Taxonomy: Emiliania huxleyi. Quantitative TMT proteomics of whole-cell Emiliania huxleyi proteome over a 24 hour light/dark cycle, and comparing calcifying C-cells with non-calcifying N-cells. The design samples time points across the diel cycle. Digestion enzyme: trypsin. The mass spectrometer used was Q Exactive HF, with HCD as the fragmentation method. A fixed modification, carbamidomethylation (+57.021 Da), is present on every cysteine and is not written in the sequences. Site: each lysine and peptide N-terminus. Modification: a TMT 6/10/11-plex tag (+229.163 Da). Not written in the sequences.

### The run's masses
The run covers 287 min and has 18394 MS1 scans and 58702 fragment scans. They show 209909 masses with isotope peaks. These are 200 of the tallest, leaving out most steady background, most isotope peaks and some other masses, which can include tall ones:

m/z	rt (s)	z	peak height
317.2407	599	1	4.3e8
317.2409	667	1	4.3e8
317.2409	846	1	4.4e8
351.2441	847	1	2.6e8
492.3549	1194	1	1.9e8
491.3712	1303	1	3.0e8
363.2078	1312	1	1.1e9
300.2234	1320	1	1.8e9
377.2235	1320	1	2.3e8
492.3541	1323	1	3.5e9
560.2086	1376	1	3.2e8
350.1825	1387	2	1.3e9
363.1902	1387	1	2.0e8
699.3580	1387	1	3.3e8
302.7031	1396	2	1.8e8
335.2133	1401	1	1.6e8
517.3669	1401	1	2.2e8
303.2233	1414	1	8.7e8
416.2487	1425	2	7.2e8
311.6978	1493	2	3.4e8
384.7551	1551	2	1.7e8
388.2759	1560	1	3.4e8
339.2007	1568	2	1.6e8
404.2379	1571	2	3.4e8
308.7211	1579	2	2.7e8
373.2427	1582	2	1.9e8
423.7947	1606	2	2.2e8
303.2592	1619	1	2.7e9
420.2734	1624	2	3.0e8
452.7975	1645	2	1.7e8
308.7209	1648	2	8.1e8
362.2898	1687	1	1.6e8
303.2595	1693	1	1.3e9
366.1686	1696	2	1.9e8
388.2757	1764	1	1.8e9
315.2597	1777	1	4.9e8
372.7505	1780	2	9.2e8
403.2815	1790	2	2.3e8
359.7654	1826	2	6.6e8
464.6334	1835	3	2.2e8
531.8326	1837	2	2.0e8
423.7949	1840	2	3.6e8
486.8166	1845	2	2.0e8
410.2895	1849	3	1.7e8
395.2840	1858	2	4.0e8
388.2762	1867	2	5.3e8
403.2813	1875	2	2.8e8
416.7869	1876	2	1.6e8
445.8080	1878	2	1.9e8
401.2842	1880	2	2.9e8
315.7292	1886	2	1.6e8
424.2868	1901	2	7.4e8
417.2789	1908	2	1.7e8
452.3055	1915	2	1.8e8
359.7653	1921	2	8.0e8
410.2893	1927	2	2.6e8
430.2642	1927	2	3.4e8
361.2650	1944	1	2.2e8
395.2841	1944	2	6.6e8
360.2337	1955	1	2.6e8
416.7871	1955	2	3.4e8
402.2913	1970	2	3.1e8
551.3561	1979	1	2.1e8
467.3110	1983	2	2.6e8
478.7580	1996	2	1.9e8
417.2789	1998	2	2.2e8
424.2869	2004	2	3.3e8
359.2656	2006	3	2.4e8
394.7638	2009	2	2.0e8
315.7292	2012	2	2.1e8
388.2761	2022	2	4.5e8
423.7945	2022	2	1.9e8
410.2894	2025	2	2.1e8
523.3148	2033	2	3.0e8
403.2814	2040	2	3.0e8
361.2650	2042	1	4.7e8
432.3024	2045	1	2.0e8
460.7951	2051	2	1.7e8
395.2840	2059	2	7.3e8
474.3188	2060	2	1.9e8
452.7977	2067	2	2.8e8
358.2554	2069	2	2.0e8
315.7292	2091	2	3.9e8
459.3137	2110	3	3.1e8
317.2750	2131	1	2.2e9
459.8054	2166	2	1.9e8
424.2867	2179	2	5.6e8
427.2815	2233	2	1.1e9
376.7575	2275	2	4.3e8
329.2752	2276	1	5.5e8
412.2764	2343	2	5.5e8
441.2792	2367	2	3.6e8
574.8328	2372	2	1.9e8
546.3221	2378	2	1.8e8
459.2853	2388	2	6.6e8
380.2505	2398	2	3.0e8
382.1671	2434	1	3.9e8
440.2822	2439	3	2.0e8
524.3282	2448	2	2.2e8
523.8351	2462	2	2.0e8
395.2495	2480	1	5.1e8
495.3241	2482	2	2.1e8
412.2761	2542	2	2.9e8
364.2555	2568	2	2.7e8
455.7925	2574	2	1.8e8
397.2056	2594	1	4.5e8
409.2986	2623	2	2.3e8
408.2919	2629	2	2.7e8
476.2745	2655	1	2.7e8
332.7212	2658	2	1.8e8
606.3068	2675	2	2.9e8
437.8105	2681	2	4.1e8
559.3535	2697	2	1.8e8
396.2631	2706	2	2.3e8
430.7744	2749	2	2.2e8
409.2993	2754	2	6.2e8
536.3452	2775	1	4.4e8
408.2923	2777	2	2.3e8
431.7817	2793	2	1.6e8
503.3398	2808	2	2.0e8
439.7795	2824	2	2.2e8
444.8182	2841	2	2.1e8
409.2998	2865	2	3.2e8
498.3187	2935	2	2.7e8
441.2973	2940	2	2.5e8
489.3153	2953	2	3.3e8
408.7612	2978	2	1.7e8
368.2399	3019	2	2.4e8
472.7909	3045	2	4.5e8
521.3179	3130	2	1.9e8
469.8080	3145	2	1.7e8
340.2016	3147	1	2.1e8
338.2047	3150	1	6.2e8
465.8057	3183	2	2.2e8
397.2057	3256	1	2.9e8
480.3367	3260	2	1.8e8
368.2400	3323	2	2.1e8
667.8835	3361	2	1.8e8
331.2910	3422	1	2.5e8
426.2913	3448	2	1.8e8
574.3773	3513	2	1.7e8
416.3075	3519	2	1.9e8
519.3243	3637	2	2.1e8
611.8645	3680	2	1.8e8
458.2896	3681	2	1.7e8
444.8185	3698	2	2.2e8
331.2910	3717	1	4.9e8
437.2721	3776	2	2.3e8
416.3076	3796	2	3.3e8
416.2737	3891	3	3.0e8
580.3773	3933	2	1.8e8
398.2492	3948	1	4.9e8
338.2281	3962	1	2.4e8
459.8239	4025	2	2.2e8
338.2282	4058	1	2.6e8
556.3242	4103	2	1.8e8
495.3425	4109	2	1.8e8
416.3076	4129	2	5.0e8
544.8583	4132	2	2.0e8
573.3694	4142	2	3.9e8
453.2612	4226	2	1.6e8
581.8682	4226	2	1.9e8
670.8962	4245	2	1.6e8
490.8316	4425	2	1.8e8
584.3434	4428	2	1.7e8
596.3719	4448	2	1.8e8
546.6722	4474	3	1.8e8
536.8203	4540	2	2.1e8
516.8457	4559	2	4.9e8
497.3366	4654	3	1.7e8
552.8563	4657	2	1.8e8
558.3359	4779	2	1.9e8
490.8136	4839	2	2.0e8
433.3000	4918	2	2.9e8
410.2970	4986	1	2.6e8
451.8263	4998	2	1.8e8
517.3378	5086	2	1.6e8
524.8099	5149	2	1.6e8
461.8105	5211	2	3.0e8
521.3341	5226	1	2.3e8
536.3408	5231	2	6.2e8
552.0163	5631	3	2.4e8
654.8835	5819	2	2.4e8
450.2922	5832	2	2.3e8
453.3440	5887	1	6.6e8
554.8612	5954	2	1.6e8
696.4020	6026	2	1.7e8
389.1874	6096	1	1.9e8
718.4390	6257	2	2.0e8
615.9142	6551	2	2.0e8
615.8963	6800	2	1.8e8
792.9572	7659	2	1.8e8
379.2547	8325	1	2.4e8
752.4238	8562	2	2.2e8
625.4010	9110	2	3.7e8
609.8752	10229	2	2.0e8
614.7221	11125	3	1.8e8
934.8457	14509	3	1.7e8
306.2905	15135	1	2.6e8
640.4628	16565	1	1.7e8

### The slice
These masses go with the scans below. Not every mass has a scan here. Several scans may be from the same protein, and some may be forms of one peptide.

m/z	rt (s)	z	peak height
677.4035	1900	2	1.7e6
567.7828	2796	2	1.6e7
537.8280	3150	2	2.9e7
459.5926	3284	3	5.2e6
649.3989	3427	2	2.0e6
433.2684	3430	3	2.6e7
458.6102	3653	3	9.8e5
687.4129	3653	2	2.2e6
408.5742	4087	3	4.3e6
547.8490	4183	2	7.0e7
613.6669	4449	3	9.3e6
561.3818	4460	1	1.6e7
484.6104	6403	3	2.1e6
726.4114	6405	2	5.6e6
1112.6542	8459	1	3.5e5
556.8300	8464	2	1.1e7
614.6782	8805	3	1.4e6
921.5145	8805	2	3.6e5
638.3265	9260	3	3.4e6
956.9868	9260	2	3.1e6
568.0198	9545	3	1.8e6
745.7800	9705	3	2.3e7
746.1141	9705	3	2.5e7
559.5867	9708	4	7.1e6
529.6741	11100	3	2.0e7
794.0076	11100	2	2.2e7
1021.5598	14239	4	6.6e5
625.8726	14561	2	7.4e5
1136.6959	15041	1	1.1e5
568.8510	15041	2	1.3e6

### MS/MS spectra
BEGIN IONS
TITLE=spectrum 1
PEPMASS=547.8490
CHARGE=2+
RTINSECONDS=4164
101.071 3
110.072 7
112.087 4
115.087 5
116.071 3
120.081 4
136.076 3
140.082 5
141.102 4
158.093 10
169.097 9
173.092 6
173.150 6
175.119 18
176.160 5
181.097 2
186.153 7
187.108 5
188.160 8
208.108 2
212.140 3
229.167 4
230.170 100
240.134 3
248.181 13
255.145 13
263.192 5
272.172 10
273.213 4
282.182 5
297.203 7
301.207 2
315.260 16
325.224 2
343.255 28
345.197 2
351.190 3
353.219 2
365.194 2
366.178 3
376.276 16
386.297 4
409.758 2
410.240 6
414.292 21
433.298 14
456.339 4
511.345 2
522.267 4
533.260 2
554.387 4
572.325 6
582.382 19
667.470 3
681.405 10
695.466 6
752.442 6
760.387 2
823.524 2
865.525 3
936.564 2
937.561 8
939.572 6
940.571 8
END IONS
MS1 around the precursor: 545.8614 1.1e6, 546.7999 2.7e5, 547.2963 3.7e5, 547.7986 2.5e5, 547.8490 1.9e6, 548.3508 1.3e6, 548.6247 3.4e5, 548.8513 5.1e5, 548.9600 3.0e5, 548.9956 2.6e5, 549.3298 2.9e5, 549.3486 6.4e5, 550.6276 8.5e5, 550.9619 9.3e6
Assignments: 101.071 imm. Q, 112.087 imm. R-NH3, 158.093 y(1)-NH3, 175.119 y(1), 230.170 intact tag, 240.134 int APA, 255.145 y(2)-NH3, 272.172 y(2), 282.182 int PAI, 315.260 a(1), 343.255 b(1), 353.219 int APAI, 386.297 a(2), 410.240 int PAIQ, 414.292 b(2), 511.345 b(3), 554.387 a(4), 582.382 b(4), 667.470 a(5), 681.405 y(6), 695.466 b(5), 752.442 y(7), 823.524 b(6)
Candidate peptides:
1) LAPAIQPR: confident
Protein: Photosystem I P700 chlorophyll a apoprotein A1 (psaA, Q4G3F6)

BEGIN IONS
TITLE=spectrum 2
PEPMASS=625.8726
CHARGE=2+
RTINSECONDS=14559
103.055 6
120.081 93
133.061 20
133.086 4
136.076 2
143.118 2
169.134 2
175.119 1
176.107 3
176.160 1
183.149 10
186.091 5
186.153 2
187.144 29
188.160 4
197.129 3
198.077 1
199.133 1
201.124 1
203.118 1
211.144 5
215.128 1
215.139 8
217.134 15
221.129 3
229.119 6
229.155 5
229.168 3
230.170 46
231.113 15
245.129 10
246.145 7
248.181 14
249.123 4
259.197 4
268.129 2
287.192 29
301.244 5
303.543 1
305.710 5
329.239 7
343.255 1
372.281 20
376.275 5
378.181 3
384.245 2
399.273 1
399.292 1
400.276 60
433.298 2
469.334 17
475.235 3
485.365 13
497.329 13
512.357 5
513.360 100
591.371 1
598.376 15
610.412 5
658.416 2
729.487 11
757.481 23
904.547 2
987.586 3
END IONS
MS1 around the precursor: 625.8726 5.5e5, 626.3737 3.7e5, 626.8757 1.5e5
Assignments: 120.081 imm. F, 133.061 y(1), 183.149 int LP-CO, 187.144 int TL-CO, 197.129 int TL-H2O, 211.144 int LP, 215.139 int TL, 217.134 int PF-CO, 221.129 int FT-CO, 229.119 y(2)-NH3, 230.170 intact tag, 231.113 int FT-H2O, 245.129 int PF, 246.145 y(2), 249.123 int FT, 259.197 a(1), 287.192 b(1), 372.281 a(2), 400.276 b(2), 485.365 a(3), 513.360 b(3), 610.412 b(4), 729.487 a(5), 757.481 b(5), 904.547 b(6), 987.586 b(7)-H2O
Candidate peptides:
1) GLLPFFTLN: confident
Protein: Photosystem I P700 chlorophyll a apoprotein A1 (psaA, Q4G3F6)

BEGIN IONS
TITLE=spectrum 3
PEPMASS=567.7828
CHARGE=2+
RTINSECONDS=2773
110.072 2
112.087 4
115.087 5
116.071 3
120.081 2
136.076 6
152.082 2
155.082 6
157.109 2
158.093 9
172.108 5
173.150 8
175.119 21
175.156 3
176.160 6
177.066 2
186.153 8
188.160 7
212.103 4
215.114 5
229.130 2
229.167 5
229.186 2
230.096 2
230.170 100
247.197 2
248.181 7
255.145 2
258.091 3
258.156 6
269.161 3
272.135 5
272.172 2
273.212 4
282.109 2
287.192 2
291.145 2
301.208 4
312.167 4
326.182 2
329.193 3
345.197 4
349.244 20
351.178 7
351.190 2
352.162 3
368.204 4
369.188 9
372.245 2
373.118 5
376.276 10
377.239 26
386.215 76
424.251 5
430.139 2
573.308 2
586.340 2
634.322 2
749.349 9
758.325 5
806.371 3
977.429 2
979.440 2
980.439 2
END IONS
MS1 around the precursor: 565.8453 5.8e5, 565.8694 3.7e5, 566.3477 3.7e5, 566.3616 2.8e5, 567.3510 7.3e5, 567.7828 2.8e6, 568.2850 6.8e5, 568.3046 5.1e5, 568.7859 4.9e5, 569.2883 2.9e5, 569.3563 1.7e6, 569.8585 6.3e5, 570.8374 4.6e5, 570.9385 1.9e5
Assignments: 112.087 imm. R-NH3, 120.081 imm. F, 155.082 int GP, 157.109 y(1)-H2O, 158.093 y(1)-NH3, 175.119 y(1), 212.103 int GPG, 215.114 y(2)-NH3, 230.096 int PC-CO, 230.170 intact tag, 258.091 int PC, 312.167 y(3)-NH3, 329.193 y(3), 349.244 a(1), 368.204 y(4)-H2O, 369.188 y(4)-NH3, 373.118 int PCD, 377.239 b(1), 386.215 y(4), 430.139 int PCDG, 634.322 b(3), 749.349 b(4), 758.325 y(7), 806.371 b(5)
Candidate peptides:
1) FPCDGPGR: confident
Protein: Photosystem I P700 chlorophyll a apoprotein A1 (psaA, Q4G3F6) (or a close relative)

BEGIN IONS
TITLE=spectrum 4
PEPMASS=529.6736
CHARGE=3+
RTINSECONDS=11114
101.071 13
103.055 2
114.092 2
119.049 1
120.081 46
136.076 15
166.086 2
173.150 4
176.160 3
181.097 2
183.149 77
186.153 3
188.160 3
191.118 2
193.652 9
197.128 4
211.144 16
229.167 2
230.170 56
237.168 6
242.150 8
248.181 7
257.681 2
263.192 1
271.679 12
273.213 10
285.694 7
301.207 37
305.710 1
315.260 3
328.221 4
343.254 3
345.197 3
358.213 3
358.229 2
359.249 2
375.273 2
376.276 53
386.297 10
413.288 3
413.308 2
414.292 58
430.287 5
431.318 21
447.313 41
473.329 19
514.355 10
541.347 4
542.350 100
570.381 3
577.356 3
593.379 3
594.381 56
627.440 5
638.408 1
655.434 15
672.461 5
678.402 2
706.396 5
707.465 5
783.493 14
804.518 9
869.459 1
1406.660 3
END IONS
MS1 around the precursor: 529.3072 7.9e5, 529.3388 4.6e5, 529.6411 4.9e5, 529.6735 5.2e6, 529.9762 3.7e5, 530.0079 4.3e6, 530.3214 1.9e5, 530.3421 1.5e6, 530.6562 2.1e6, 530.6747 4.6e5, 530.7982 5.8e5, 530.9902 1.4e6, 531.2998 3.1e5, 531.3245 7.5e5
Assignments: 101.071 imm. Q, 120.081 imm. F, 183.149 int PI-CO, 211.144 int PI, 230.170 intact tag, 242.150 int IQ, 273.213 a(1), 301.207 b(1), 358.213 int PIF, 359.249 y(1)-NH3, 376.276 y(1), 386.297 a(2), 414.292 b(2), 430.287 y(2)-NH3, 447.313 y(2), 514.355 a(3), 542.350 b(3), 577.356 y(3)-NH3, 594.381 y(3), 627.440 a(4), 638.408 b(4)-NH3, 655.434 b(4), 707.465 y(4), 783.493 b(5), 804.518 y(5)
Candidate peptides:
1) AIQLQPIFAK: confident
Protein: Photosystem I P700 chlorophyll a apoprotein A1 (psaA, Q4G3F6)

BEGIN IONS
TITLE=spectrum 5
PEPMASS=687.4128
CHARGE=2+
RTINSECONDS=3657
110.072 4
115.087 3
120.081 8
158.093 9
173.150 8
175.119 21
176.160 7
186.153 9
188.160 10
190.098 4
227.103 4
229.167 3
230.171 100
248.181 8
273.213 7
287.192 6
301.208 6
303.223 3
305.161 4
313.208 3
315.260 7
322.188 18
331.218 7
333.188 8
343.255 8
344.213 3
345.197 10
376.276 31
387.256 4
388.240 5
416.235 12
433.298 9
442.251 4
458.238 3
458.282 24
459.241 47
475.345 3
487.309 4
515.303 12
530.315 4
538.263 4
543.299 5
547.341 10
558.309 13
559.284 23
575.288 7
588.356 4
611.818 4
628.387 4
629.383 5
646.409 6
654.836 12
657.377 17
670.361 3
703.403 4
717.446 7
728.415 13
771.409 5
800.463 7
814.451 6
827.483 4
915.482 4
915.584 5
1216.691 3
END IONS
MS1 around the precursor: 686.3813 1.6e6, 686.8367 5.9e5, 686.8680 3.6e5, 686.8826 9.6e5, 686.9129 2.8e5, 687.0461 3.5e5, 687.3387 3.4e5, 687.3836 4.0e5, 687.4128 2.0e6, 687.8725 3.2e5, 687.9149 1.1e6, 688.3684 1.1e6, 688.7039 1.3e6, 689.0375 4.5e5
Assignments: 230.171 intact tag, 287.192 b(1), 344.213 b(2), 376.276 y(1), 433.298 y(2), 459.241 b(3), 530.315 y(3)-NH3, 547.341 y(3), 558.309 b(4), 629.383 y(4)-NH3, 646.409 y(4), 657.377 b(5), 717.446 y(5), 728.415 b(6), 827.483 b(7), 915.584 y(7)
Candidate peptides:
1) GGDVVAVNGK: confident
Protein: Photosystem I P700 chlorophyll a apoprotein A1 (psaA, Q4G3F6)

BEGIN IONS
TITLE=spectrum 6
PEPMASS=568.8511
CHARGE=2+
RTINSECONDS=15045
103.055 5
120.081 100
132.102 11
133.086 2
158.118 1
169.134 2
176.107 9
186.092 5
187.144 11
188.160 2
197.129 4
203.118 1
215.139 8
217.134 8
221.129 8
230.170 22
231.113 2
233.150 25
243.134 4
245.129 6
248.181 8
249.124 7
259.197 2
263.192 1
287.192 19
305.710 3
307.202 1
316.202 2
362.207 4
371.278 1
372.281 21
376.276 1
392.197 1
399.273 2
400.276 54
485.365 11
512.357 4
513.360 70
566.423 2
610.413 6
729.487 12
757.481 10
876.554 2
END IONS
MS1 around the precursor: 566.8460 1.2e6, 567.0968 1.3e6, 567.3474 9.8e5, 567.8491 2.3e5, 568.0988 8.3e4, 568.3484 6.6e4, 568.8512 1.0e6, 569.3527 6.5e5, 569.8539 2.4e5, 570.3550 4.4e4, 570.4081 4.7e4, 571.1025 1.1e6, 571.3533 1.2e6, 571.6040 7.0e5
Relative to scan 2, this peptide measures about 114.04 Da lighter. The peaks in common include scan 2's b(1), b(2), b(3), b(4) and b(5). Moved by the same mass: scan 2's y(2) to 132.102 (y(1) here).
Assignments: 120.081 imm. F, 132.102 y(1), 215.139 y(2)-H2O, 217.134 int PF-CO, 221.129 int FT-CO, 230.170 intact tag, 231.113 int FT-H2O, 233.150 y(2), 245.129 int PF, 249.124 int FT, 259.197 a(1), 287.192 b(1), 362.207 y(3)-H2O, 372.281 a(2), 392.197 int PFF, 400.276 b(2), 485.365 a(3), 513.360 b(3), 610.413 b(4), 729.487 a(5), 757.481 b(5)
Candidate peptides:
1) GLLPFFTL: confident
Protein: Photosystem I P700 chlorophyll a apoprotein A1 (psaA, Q4G3F6)

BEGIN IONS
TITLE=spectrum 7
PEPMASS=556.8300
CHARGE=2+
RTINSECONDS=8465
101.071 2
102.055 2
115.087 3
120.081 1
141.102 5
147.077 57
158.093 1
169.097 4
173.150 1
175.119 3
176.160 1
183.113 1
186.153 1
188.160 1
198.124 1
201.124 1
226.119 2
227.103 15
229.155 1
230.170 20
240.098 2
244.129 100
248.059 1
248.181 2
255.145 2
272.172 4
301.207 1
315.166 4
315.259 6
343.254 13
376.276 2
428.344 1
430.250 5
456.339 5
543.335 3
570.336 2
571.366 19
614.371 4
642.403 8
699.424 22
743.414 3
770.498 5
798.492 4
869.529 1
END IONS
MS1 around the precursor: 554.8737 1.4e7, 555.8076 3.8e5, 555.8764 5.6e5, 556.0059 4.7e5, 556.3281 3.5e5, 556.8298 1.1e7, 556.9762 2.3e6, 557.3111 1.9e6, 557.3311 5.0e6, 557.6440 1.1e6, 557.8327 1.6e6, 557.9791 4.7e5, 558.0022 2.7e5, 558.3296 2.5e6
Assignments: 101.071 imm. Q, 141.102 int AP-CO, 147.077 y(1), 169.097 int AP, 226.119 y(2)-H2O, 227.103 y(2)-NH3, 230.170 intact tag, 244.129 y(2), 315.166 y(3), 315.259 a(1), 343.254 b(1), 428.344 a(2), 456.339 b(2), 571.366 b(3), 642.403 b(4), 699.424 b(5), 770.498 a(6), 798.492 b(6), 869.529 b(7)
Candidate peptides:
1) LLDAGVAPQ: confident
Protein: Photosystem I P700 chlorophyll a apoprotein A1 (psaA, Q4G3F6)

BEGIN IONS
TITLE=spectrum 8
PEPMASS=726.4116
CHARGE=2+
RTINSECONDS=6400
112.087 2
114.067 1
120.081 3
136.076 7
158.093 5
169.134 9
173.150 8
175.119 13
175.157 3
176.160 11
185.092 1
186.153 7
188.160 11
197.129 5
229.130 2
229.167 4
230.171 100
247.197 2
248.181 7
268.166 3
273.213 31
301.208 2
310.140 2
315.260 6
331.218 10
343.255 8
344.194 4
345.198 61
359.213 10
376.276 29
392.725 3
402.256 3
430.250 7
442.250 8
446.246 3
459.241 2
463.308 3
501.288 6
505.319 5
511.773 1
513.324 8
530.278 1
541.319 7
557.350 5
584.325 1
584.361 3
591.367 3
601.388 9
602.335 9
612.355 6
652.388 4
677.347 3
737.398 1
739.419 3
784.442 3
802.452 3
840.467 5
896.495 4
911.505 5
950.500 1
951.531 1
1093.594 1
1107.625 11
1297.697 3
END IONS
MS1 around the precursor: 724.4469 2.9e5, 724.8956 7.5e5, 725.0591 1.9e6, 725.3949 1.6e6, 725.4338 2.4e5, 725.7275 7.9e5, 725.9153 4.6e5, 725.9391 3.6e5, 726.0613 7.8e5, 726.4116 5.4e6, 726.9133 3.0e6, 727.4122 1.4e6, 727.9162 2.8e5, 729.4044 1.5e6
Assignments: 120.081 imm. F, 230.171 intact tag, 268.166 int PVA, 345.198 b(1), 376.276 y(1), 442.250 b(2), 505.319 y(2), 513.324 a(3), 541.319 b(3), 584.361 a(4), 612.355 b(4), 652.388 y(3), 739.419 y(4), 840.467 y(5), 911.505 y(6), 1107.625 y(8)
Candidate peptides:
1) DPVATSFEK: confident
Protein: Photosystem I P700 chlorophyll a apoprotein A1 (psaA, Q4G3F6)

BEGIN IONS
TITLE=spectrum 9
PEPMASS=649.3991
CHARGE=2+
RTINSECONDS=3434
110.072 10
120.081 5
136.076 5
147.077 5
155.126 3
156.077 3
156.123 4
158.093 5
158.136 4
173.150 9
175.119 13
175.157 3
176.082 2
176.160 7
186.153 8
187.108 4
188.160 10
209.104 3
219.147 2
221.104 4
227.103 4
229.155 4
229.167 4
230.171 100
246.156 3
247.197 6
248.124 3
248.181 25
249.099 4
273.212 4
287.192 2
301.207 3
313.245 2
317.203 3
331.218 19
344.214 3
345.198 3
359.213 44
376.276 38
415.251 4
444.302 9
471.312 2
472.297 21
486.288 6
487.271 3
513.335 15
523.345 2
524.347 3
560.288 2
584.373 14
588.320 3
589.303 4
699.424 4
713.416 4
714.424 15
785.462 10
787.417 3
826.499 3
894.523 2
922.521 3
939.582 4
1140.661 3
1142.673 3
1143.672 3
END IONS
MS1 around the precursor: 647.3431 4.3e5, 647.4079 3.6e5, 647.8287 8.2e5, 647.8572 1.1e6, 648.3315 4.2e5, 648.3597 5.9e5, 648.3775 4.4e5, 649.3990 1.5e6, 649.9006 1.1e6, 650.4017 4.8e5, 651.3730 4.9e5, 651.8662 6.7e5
Assignments: 110.072 imm. H, 230.171 intact tag, 331.218 a(1), 359.213 b(1), 376.276 y(1), 444.302 a(2), 472.297 b(2), 513.335 y(2), 584.373 y(3), 713.416 y(4), 714.424 b(4), 785.462 b(5), 826.499 y(5), 894.523 a(6), 922.521 b(6), 939.582 y(6)
Candidate peptides:
1) EILEAHK: confident
Protein: Photosystem I P700 chlorophyll a apoprotein A1 (psaA, Q4G3F6)

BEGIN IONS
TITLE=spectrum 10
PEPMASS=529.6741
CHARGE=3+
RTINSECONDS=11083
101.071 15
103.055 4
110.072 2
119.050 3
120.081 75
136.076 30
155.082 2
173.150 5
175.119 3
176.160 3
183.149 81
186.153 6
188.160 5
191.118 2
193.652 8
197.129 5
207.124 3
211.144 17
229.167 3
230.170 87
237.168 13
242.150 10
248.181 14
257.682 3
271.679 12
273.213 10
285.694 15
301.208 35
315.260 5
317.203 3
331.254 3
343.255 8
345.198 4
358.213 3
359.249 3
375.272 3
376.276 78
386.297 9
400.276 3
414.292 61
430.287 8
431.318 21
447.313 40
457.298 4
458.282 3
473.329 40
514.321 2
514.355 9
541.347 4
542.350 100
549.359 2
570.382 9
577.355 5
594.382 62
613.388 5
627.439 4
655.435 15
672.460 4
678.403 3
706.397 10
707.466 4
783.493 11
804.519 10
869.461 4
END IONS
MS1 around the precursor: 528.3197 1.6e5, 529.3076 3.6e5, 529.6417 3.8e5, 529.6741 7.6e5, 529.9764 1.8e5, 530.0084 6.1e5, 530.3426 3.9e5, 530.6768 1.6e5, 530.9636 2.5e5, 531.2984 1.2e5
Same precursor as scan 4. Recurring here: scan 4's b(3), b(4), b(5), y(1), y(2), y(3), y(4) and y(5).
Assignments: 101.071 imm. Q, 120.081 imm. F, 183.149 int PI-CO, 211.144 int PI, 230.170 intact tag, 242.150 int IQ, 273.213 a(1), 301.208 b(1), 358.213 int PIF, 359.249 y(1)-NH3, 376.276 y(1), 386.297 a(2), 414.292 b(2), 430.287 y(2)-NH3, 447.313 y(2), 458.282 y(6)-NH3(2+), 514.355 a(3), 542.350 b(3), 577.355 y(3)-NH3, 594.382 y(3), 627.439 a(4), 655.435 b(4), 707.466 y(4), 783.493 b(5), 804.519 y(5)
Candidate peptides:
1) AIQLQPIFAK: confident
Protein: Photosystem I P700 chlorophyll a apoprotein A1 (psaA, Q4G3F6)

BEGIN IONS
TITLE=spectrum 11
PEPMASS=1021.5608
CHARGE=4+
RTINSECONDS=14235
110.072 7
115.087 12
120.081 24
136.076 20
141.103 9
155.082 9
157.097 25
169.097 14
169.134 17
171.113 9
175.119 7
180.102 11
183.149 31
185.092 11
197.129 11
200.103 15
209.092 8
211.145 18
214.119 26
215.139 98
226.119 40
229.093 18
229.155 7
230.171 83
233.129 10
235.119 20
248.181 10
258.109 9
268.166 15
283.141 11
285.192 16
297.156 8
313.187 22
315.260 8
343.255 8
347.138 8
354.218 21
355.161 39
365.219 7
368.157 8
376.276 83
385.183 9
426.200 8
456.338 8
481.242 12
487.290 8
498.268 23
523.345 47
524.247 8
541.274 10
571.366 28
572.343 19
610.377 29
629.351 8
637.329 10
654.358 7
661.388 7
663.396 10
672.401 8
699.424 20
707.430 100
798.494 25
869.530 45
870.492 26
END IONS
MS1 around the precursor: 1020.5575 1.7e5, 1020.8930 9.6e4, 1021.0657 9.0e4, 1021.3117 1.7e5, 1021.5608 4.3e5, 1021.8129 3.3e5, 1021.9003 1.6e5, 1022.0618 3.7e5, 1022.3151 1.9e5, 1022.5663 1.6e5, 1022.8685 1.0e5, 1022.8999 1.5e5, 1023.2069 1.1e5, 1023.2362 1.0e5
Assignments: 110.072 imm. H, 120.081 imm. F, 136.076 imm. Y, 230.171 intact tag, 268.166 int VAP, 297.156 int APQ, 313.187 int AQL, 315.260 a(1), 343.255 b(1), 347.138 int M(ox)AQ, 354.218 y(4)(2+), 355.161 int PQE, 376.276 y(1), 426.200 int APQE, 456.338 b(2), 523.345 y(2), 571.366 b(3), 610.377 y(3), 699.424 b(5), 707.430 y(4), 798.494 b(6), 869.530 b(7), 870.492 y(5)
Candidate peptides:
1) LLDAGVAPQEIPLPHELLFNQDLM(ox)AQLYPSFK picked at isotope +1: probable
Protein: Photosystem I P700 chlorophyll a apoprotein A1 (psaA, Q4G3F6)

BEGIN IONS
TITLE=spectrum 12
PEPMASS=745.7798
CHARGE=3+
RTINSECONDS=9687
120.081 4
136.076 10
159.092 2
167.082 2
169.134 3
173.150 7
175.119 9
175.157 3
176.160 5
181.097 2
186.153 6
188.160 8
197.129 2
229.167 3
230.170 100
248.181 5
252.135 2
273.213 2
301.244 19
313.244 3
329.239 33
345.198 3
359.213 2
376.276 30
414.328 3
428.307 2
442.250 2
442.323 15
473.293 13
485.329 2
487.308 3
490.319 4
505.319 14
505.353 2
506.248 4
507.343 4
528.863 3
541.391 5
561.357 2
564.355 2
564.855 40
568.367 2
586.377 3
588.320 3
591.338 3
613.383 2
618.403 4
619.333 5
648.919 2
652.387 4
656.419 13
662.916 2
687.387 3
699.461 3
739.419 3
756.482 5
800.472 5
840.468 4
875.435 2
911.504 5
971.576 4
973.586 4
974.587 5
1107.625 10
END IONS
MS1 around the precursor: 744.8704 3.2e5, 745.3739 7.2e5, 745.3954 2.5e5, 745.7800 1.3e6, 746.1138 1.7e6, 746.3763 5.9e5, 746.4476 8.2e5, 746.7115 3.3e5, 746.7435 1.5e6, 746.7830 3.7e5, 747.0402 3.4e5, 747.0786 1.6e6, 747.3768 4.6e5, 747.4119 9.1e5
Relative to scan 8, this peptide measures about 783.51 Da heavier. Recurring here: that scan's y(1), y(2), y(3), y(4), y(5), y(6) and y(8).
Assignments: 120.081 imm. F, 169.134 int PV-CO, 197.129 int PV, 230.170 intact tag, 301.244 a(1), 329.239 b(1), 376.276 y(1), 414.328 a(2), 442.323 b(2), 473.293 int DK, 487.308 y(2)-H2O, 505.319 y(2), 507.343 b(5)(2+), 541.391 b(3), 564.855 b(6)(2+), 588.320 int DKD, 613.383 b(7)(2+), 652.387 y(3), 656.419 b(4), 662.916 b(8)(2+), 687.387 int VDKD, 739.419 y(4), 840.468 y(5), 911.504 y(6), 1107.625 y(8)
Candidate peptides:
1) VIVDKDPVATSFEK: confident
Protein: Photosystem I P700 chlorophyll a apoprotein A1 (psaA, Q4G3F6)

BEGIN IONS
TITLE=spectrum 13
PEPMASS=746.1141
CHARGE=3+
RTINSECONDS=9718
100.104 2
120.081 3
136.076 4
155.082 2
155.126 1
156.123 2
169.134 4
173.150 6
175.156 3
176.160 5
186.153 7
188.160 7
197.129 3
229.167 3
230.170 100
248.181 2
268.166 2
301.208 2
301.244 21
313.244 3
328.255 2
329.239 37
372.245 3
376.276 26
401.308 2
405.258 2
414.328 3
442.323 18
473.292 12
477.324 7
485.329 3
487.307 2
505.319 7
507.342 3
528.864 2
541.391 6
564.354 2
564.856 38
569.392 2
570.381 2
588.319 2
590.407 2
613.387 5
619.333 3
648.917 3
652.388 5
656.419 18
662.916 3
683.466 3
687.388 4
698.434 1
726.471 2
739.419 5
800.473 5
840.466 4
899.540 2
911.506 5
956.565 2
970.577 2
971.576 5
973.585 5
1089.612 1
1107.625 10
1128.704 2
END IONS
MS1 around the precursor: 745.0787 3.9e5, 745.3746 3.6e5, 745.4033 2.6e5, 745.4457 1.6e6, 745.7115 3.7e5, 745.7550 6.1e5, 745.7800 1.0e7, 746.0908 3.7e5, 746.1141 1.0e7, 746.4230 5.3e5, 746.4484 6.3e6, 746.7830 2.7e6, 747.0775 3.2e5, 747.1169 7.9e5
Assignments: 120.081 imm. F, 169.134 int PV-CO, 197.129 int PV, 230.170 intact tag, 268.166 int PVA, 301.244 a(1), 329.239 b(1), 376.276 y(1), 414.328 a(2), 442.323 b(2), 473.292 int DK, 487.307 y(2)-H2O, 505.319 y(2), 507.342 b(5)(2+), 541.391 b(3), 564.856 b(6)(2+), 588.319 int DKD, 613.387 b(7)(2+), 652.388 y(3), 656.419 b(4), 662.916 b(8)(2+), 687.388 int VDKD, 698.434 b(9)(2+), 739.419 y(4), 840.466 y(5), 911.506 y(6), 1089.612 y(8)-H2O, 1107.625 y(8), 1128.704 b(6)
Candidate peptides:
1) VIVDKDPVATSFEK picked at isotope +1: confident
Protein: Photosystem I P700 chlorophyll a apoprotein A1 (psaA, Q4G3F6)

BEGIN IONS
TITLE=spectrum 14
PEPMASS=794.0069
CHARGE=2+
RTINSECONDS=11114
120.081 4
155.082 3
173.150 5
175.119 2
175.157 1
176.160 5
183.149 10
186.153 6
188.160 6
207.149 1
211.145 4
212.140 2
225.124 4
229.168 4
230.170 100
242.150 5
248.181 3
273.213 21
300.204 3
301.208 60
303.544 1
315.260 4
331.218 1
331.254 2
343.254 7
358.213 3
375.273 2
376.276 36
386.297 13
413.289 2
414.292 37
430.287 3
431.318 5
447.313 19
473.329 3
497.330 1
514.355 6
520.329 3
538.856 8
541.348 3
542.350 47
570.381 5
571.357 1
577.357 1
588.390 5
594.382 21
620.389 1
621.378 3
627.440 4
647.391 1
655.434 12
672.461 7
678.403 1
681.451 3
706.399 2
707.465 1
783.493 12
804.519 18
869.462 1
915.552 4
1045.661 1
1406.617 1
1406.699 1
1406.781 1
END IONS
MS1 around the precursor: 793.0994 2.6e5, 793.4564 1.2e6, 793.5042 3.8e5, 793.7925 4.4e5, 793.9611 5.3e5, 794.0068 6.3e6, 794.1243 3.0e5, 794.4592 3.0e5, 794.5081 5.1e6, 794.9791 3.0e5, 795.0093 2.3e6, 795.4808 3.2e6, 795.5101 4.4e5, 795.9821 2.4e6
Same neutral mass as scan 4, in a different charge state and at about the same time. Recurring here: scan 4's b(3), b(4), b(5), y(1), y(2), y(3), y(4) and y(5).
Assignments: 120.081 imm. F, 183.149 int PI-CO, 211.145 int PI, 230.170 intact tag, 242.150 int IQ, 273.213 a(1), 301.208 b(1), 358.213 int PIF, 376.276 y(1), 386.297 a(2), 414.292 b(2), 430.287 y(2)-NH3, 447.313 y(2), 514.355 a(3), 542.350 b(3), 577.357 y(3)-NH3, 594.382 y(3), 627.440 a(4), 655.434 b(4), 707.465 y(4), 783.493 b(5), 804.519 y(5), 915.552 y(6)-NH3, 1045.661 y(7)
Candidate peptides:
1) AIQLQPIFAK: confident
Protein: Photosystem I P700 chlorophyll a apoprotein A1 (psaA, Q4G3F6)

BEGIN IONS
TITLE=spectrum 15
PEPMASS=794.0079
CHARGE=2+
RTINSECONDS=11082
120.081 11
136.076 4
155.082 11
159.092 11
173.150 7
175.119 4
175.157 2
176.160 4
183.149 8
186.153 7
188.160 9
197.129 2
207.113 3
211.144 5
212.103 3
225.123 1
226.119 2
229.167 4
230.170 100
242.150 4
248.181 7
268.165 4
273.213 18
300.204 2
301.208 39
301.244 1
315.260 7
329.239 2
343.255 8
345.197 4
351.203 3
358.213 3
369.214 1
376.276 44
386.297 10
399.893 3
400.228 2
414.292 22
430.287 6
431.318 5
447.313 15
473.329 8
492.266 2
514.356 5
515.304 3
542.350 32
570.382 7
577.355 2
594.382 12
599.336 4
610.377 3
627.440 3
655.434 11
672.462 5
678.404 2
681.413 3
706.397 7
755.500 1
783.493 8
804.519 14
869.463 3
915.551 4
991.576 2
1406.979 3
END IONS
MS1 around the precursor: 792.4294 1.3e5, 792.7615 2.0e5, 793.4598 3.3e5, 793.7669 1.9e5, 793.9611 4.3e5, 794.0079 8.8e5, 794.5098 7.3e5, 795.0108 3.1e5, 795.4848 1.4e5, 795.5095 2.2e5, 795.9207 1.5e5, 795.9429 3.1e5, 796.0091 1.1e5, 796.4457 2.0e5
The same neutral mass as scan 10, at another charge and at about the same time. Shared peaks include scan 10's b(2), b(3), b(4), b(5), y(1), y(2), y(3) and y(5).
Assignments: 120.081 imm. F, 183.149 int PI-CO, 211.144 int PI, 226.119 int QP, 230.170 intact tag, 242.150 int IQ, 273.213 a(1), 301.208 b(1), 358.213 int PIF, 376.276 y(1), 386.297 a(2), 414.292 b(2), 430.287 y(2)-NH3, 447.313 y(2), 514.356 a(3), 542.350 b(3), 577.355 y(3)-NH3, 594.382 y(3), 627.440 a(4), 655.434 b(4), 755.500 a(5), 783.493 b(5), 804.519 y(5), 915.551 y(6)-NH3
Candidate peptides:
1) AIQLQPIFAK: confident
Protein: Photosystem I P700 chlorophyll a apoprotein A1 (psaA, Q4G3F6)

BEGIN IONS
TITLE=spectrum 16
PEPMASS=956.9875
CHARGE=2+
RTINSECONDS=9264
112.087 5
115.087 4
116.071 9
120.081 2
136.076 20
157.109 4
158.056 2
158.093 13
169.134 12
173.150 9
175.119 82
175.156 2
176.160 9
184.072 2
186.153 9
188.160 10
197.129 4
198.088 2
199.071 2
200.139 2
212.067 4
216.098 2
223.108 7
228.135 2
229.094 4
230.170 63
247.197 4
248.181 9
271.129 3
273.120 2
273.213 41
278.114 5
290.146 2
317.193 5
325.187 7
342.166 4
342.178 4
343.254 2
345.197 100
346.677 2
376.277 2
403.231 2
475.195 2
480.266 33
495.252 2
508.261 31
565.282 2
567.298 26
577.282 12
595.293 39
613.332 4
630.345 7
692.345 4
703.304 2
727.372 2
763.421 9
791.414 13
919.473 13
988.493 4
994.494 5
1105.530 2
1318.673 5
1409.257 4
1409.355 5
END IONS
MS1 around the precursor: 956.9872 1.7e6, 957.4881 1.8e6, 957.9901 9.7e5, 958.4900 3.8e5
Assignments: 112.087 imm. R-NH3, 136.076 imm. Y, 157.109 y(1)-H2O, 158.093 y(1)-NH3, 169.134 int PV-CO, 175.119 y(1), 197.129 int PV, 198.088 int QS-H2O, 200.139 int VQ-CO, 216.098 int QS, 228.135 int VQ, 229.094 int NN, 230.170 intact tag, 273.120 y(2)-NH3, 278.114 int YN, 290.146 y(2), 325.187 int PVQ, 342.178 int NNL, 345.197 b(1), 403.231 y(3), 480.266 a(2), 508.261 b(2), 567.298 a(3), 577.282 b(3)-H2O, 595.293 b(3), 613.332 y(5)-NH3, 692.345 b(4), 727.372 y(6)-NH3, 763.421 a(5), 791.414 b(5), 919.473 b(6), 988.493 b(7)-H2O, 994.494 y(8), 1105.530 y(9)-NH3, 1318.673 y(11)
Candidate peptides:
1) DYSPVQSYNNLLDR: confident
Protein: Photosystem I P700 chlorophyll a apoprotein A1 (psaA, Q4G3F6)

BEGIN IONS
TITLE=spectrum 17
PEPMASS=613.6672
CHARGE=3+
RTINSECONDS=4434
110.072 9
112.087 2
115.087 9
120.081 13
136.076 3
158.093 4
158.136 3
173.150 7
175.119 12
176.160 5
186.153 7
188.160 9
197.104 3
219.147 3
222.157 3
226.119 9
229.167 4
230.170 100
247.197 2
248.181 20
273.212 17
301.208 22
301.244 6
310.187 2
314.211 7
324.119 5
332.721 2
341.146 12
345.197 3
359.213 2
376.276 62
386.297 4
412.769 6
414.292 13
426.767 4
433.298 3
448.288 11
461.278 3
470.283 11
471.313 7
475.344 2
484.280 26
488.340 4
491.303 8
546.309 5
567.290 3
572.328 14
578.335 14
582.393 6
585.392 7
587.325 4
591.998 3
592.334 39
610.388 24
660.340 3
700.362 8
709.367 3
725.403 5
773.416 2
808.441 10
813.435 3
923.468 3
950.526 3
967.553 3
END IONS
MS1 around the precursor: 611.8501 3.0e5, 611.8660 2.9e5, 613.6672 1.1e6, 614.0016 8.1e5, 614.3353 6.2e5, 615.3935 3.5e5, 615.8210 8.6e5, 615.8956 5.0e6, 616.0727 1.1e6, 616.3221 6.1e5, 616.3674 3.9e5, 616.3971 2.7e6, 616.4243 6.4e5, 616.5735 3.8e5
Assignments: 112.087 imm. R-NH3, 120.081 imm. F, 230.170 intact tag, 273.212 a(1), 301.208 b(1), 314.211 b(4)(2+), 341.146 int PQD, 376.276 y(1), 386.297 a(2), 414.292 b(2), 426.767 b(6)(2+), 471.313 b(3), 484.280 b(7)(2+), 491.303 y(2), 578.335 y(3), 592.334 prec-CH4SO(3+), 610.388 b(4)-NH3, 725.403 y(4), 808.441 y(5)-CH4SO, 923.468 y(6)-CH4SO, 950.526 b(7)-NH3, 967.553 b(7)
Candidate peptides:
1) ALGRPQDM(ox)FSDK: confident
Protein: Photosystem I P700 chlorophyll a apoprotein A1 (psaA, Q4G3F6)

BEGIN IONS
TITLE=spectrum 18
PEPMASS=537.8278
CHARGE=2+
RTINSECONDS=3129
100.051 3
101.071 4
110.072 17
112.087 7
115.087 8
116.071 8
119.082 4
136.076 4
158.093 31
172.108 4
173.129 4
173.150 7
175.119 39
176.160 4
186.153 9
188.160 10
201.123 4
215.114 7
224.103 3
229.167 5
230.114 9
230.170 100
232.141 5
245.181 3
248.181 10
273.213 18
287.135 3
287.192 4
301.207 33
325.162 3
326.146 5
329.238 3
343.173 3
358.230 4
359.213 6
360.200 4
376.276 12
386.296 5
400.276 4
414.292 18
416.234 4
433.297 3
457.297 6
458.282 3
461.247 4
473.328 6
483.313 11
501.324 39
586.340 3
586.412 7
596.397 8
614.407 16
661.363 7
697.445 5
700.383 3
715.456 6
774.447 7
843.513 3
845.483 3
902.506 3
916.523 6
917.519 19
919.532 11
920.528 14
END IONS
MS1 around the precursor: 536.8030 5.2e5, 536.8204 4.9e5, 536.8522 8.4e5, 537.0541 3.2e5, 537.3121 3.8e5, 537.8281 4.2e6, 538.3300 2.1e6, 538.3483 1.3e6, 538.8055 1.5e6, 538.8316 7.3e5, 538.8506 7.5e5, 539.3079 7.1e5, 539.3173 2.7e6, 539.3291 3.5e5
Assignments: 101.071 imm. Q, 112.087 imm. R-NH3, 158.093 y(1)-NH3, 173.129 int LS-CO, 175.119 y(1), 201.123 int LS, 215.114 y(2)-NH3, 230.114 int TQ, 230.170 intact tag, 232.141 y(2), 273.213 a(1), 287.135 int TQG, 301.207 b(1), 343.173 y(3)-NH3, 360.200 y(3), 386.296 a(2), 414.292 b(2), 461.247 y(4), 473.328 a(3), 483.313 b(3)-H2O, 501.324 b(3), 586.412 a(4), 596.397 b(4)-H2O, 614.407 b(4), 661.363 y(6), 697.445 b(5)-H2O, 715.456 b(5), 774.447 y(7), 843.513 b(6)
Candidate peptides:
1) ALSITQGR: confident
Protein: Photosystem I P700 chlorophyll a apoprotein A1 (psaA, Q4G3F6)

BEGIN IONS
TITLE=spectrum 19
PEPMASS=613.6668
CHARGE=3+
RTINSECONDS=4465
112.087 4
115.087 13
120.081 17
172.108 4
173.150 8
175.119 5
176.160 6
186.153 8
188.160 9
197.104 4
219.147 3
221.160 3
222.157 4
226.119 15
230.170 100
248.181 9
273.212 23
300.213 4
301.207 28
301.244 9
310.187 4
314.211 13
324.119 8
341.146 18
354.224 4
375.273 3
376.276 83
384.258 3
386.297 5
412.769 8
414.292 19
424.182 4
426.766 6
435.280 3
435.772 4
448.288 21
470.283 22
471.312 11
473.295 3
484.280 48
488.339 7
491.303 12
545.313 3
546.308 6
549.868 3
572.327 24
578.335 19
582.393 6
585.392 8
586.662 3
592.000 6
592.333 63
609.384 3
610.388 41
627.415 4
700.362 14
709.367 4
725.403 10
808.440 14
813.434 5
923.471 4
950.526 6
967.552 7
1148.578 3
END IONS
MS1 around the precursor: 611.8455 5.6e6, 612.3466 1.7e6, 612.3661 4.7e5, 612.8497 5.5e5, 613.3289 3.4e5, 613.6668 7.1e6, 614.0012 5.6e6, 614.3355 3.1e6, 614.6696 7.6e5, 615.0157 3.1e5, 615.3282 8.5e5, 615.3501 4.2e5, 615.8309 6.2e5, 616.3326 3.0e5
Same precursor as scan 17. Shared peaks include that scan's b(4)(2+), b(6)(2+), b(7), b(7)(2+), y(1), y(2), y(3) and y(4).
Assignments: 112.087 imm. R-NH3, 120.081 imm. F, 226.119 int PQ, 230.170 intact tag, 273.212 a(1), 301.207 b(1), 314.211 b(4)(2+), 341.146 int PQD, 354.224 b(5)-NH3(2+), 376.276 y(1), 386.297 a(2), 414.292 b(2), 426.766 b(6)(2+), 471.312 b(3), 473.295 y(2)-H2O, 484.280 b(7)(2+), 491.303 y(2), 578.335 y(3), 592.333 prec-CH4SO(3+), 610.388 b(4)-NH3, 627.415 b(4), 725.403 y(4), 808.440 y(5)-CH4SO, 923.471 y(6)-CH4SO, 950.526 b(7)-NH3, 967.552 b(7), 1148.578 y(8)-CH4SO
Candidate peptides:
1) ALGRPQDM(ox)FSDK: confident
Protein: Photosystem I P700 chlorophyll a apoprotein A1 (psaA, Q4G3F6)

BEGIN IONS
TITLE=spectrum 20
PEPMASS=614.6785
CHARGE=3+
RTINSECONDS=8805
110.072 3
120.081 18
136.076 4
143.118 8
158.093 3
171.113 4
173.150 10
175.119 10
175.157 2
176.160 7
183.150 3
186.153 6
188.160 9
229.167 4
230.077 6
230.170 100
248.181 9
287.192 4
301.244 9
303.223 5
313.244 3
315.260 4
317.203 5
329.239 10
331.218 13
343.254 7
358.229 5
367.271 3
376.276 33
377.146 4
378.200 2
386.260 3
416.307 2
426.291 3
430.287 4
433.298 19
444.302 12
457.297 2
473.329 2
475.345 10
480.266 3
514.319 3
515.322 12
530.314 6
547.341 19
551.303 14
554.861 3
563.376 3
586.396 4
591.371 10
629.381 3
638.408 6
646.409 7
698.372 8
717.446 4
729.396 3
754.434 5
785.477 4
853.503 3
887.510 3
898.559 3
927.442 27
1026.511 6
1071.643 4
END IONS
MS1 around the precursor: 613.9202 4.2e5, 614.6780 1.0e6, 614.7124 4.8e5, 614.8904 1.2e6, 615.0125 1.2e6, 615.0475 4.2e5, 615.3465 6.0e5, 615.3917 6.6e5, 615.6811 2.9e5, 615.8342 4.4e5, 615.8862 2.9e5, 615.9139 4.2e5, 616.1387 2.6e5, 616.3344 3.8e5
Against scan 5, the neutral mass is about 468.20 Da heavier. The peaks in common include scan 5's y(1), y(2), y(3), y(4) and y(5). Shifted by that mass: scan 5's b(3) to 927.442 (b(7) here), b(4) to 1026.511 (b(8) here).
Assignments: 120.081 imm. F, 136.076 imm. Y, 230.077 int GGD, 230.170 intact tag, 317.203 b(1), 376.276 y(1), 377.146 int FGGD, 433.298 y(2), 480.266 b(2), 530.314 y(3)-NH3, 547.341 y(3), 551.303 b(3), 629.381 y(4)-NH3, 646.409 y(4), 698.372 b(4), 717.446 y(5), 898.559 y(7)-NH3, 927.442 b(7), 1026.511 b(8)
Candidate peptides:
1) SYAFGGDVVAVNGK: confident
Protein: Photosystem I P700 chlorophyll a apoprotein A1 (psaA, Q4G3F6)

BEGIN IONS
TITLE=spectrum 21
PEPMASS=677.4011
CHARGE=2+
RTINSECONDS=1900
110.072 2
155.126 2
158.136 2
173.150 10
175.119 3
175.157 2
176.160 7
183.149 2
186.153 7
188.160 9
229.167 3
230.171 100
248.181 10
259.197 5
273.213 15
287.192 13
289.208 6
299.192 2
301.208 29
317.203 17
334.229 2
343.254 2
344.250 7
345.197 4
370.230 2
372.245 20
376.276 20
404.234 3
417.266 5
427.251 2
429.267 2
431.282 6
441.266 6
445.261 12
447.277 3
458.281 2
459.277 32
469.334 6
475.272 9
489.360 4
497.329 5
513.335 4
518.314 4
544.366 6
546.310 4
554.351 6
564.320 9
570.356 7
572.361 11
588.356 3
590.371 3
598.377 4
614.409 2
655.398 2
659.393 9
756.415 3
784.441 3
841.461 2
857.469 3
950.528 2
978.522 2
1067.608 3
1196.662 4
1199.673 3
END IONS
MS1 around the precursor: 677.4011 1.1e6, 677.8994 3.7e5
Assignments: 110.072 imm. H, 230.171 intact tag, 259.197 a(1), 287.192 b(1), 376.276 y(1), 469.334 a(3), 497.329 b(3), 513.335 y(2), 570.356 y(3), 598.377 b(4), 655.398 b(5), 756.415 y(5), 784.441 b(6), 841.461 b(7), 857.469 y(6), 950.528 a(8), 978.522 b(8), 1067.608 y(8)
Candidate peptides:
1) GPLTGEGHK: confident
Protein: Photosystem I P700 chlorophyll a apoprotein A1 (psaA, Q4G3F6)

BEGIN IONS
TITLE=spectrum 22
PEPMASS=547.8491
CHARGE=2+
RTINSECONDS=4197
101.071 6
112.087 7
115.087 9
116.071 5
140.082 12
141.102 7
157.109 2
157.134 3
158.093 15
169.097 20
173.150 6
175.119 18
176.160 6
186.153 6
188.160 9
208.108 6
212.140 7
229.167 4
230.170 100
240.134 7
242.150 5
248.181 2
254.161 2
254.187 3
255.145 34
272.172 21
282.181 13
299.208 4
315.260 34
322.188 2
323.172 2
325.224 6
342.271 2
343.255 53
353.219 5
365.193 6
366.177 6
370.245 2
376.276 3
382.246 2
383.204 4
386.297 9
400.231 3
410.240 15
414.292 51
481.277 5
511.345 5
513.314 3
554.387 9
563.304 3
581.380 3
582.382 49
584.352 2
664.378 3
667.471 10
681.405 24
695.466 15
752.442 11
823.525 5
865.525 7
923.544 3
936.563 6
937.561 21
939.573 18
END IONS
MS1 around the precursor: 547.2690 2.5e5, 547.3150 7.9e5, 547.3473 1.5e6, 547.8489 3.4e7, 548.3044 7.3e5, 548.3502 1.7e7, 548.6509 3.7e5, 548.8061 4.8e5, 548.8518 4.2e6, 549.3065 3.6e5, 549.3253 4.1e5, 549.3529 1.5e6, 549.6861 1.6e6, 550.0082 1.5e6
The same precursor as scan 1. Shared peaks include scan 1's b(3), b(4), b(5), b(6), y(1), y(2), y(6) and y(7).
Assignments: 101.071 imm. Q, 112.087 imm. R-NH3, 141.102 int AP-CO, 157.109 y(1)-H2O, 158.093 y(1)-NH3, 169.097 int AP, 175.119 y(1), 230.170 intact tag, 240.134 int APA, 242.150 int IQ, 254.161 y(2)-H2O, 255.145 y(2)-NH3, 272.172 y(2), 282.181 int PAI, 315.260 a(1), 343.255 b(1), 353.219 int APAI, 383.204 y(3)-NH3, 386.297 a(2), 400.231 y(3), 410.240 int PAIQ, 414.292 b(2), 511.345 b(3), 513.314 y(4), 554.387 a(4), 582.382 b(4), 584.352 y(5), 664.378 y(6)-NH3, 667.471 a(5), 681.405 y(6), 695.466 b(5), 752.442 y(7), 823.525 b(6)
Candidate peptides:
1) LAPAIQPR: confident
Protein: Photosystem I P700 chlorophyll a apoprotein A1 (psaA, Q4G3F6)

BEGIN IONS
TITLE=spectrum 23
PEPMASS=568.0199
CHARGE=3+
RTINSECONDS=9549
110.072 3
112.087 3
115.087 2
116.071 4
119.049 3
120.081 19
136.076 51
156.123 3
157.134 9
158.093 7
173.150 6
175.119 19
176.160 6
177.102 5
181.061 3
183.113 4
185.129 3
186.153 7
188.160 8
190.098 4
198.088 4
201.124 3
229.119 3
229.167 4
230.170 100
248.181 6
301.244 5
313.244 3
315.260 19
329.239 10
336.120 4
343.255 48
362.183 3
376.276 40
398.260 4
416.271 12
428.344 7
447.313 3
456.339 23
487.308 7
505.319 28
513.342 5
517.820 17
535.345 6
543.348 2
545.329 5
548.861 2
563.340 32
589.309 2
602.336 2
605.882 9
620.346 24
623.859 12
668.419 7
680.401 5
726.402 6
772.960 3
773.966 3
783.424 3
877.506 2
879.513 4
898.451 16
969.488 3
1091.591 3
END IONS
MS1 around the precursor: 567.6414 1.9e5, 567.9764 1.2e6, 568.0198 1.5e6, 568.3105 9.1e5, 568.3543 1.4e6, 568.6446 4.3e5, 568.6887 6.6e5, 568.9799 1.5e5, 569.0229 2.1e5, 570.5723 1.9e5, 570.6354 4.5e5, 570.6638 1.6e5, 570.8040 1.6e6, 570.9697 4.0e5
Assignments: 112.087 imm. R-NH3, 120.081 imm. F, 158.093 y(1)-NH3, 175.119 y(1), 230.170 intact tag, 315.260 a(1), 343.255 b(1), 362.183 y(3)-NH3, 428.344 a(2), 456.339 b(2), 513.342 b(5)(2+), 517.820 y(7)(2+), 543.348 int KAN, 548.861 b(6)(2+), 589.309 y(5)-NH3, 605.882 b(7)(2+), 623.859 y(9)(2+), 668.419 b(4), 680.401 y(10)(2+)
Candidate peptides:
1) LIPDKANLGFR: confident
Protein: Photosystem I P700 chlorophyll a apoprotein A1 (psaA, Q4G3F6)

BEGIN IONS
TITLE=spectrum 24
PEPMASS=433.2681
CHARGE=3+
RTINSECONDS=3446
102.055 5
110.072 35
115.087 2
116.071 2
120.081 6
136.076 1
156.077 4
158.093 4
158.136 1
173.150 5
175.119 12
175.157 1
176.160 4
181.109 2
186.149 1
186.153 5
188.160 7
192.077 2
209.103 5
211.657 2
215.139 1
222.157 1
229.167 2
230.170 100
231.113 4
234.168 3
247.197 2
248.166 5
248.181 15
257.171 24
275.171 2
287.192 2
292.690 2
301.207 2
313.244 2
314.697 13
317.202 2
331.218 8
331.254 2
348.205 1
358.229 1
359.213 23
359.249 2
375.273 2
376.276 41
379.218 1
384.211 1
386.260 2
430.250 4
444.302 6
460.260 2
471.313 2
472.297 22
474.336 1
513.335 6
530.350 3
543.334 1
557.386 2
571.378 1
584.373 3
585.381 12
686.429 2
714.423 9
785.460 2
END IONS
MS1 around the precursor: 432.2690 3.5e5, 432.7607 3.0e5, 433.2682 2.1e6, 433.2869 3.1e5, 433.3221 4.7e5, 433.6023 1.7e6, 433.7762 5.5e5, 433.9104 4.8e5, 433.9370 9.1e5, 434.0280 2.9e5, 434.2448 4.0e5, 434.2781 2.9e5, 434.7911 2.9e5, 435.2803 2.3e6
The same neutral mass as scan 9, at another charge and at about the same time. The peaks in common include that scan's b(1), b(2), b(4), b(5), y(1), y(2) and y(3).
Assignments: 102.055 imm. E, 110.072 imm. H, 181.109 int AH-CO, 209.103 int AH, 230.170 intact tag, 257.171 y(2)(2+), 292.690 y(3)(2+), 331.218 a(1), 348.205 y(4)-H2O(2+), 359.213 b(1), 359.249 y(1)-NH3, 376.276 y(1), 444.302 a(2), 472.297 b(2), 513.335 y(2), 557.386 a(3), 584.373 y(3), 585.381 b(3), 686.429 a(4), 714.423 b(4), 785.460 b(5)
Candidate peptides:
1) EILEAHK: confident
Protein: Photosystem I P700 chlorophyll a apoprotein A1 (psaA, Q4G3F6)

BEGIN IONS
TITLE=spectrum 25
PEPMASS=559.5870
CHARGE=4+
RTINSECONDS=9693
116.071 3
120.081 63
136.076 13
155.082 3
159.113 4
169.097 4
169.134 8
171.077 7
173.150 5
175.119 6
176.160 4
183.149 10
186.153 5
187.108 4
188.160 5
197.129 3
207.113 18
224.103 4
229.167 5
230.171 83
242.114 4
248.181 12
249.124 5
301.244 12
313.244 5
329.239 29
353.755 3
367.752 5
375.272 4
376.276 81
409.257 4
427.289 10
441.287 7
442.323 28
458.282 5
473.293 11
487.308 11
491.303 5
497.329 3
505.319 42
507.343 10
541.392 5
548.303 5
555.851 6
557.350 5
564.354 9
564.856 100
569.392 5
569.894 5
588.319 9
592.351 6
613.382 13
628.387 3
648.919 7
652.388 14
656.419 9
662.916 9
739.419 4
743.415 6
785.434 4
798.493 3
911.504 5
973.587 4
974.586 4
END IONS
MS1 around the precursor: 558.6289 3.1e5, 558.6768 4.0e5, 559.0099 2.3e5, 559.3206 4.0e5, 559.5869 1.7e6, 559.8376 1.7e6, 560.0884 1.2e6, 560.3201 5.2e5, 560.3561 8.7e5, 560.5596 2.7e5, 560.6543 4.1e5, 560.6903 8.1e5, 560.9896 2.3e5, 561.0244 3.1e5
The same neutral mass as scan 12, at another charge and at about the same time. The peaks in common include scan 12's b(6)(2+), b(7)(2+), b(8)(2+), y(1), y(2), y(3), y(4) and y(6).
Assignments: 120.081 imm. F, 169.134 int PV-CO, 197.129 int PV, 230.171 intact tag, 301.244 a(1), 329.239 b(1), 376.276 y(1), 442.323 b(2), 473.293 int DK, 487.308 y(2)-H2O, 505.319 y(2), 507.343 b(5)(2+), 541.392 b(3), 555.851 b(6)-H2O(2+), 564.856 b(6)(2+), 588.319 int DKD, 613.382 b(7)(2+), 652.388 y(3), 656.419 b(4), 662.916 b(8)(2+), 739.419 y(4), 911.504 y(6)
Candidate peptides:
1) VIVDKDPVATSFEK: confident
Protein: Photosystem I P700 chlorophyll a apoprotein A1 (psaA, Q4G3F6)

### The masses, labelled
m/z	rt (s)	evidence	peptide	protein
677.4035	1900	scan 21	GPLTGEGHK	psaA
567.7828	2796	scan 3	FPCDGPGR	psaA (or a close relative)
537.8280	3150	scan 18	ALSITQGR	psaA
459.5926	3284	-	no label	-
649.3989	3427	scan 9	EILEAHK	psaA
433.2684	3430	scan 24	EILEAHK	psaA
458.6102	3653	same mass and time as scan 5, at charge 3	GGDVVAVNGK	psaA
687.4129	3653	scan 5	GGDVVAVNGK	psaA
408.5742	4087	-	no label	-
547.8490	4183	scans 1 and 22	LAPAIQPR	psaA
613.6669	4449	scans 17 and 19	ALGRPQDM(ox)FSDK	psaA
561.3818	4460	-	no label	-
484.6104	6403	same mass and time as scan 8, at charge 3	DPVATSFEK	psaA
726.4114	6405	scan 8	DPVATSFEK	psaA
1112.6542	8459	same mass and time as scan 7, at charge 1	LLDAGVAPQ	psaA
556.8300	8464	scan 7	LLDAGVAPQ	psaA
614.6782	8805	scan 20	SYAFGGDVVAVNGK	psaA
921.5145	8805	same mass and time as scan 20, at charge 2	SYAFGGDVVAVNGK	psaA
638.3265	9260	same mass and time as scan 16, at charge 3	DYSPVQSYNNLLDR	psaA
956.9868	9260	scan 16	DYSPVQSYNNLLDR	psaA
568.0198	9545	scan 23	LIPDKANLGFR	psaA
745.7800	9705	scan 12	VIVDKDPVATSFEK	psaA
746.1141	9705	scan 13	VIVDKDPVATSFEK picked at isotope +1	psaA
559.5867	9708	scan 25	VIVDKDPVATSFEK	psaA
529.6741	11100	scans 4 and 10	AIQLQPIFAK	psaA
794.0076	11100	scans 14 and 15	AIQLQPIFAK	psaA
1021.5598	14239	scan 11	LLDAGVAPQEIPLPHELLFNQDLM(ox)AQLYPSFK picked at isotope +1	psaA
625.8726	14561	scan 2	GLLPFFTLN	psaA
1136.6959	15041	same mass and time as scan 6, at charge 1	GLLPFFTL	psaA
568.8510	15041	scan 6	GLLPFFTL	psaA

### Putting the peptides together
- Scans 1, 2, 3, 4, 5, 6, 7, 8, 9, 10, 11, 12, 13, 14, 15, 16, 17, 18, 19, 20, 21, 22, 23, 24 and 25: 17 peptides of Photosystem I P700 chlorophyll a apoprotein A1 (psaA, Q4G3F6). These scans cover residues 15-28, 227-258, 260-268, 324-339, 416-429, 464-485, 507-520, 562-580 and 710-725 of its 752 residues. 1 of the peptides could also come from a close relative.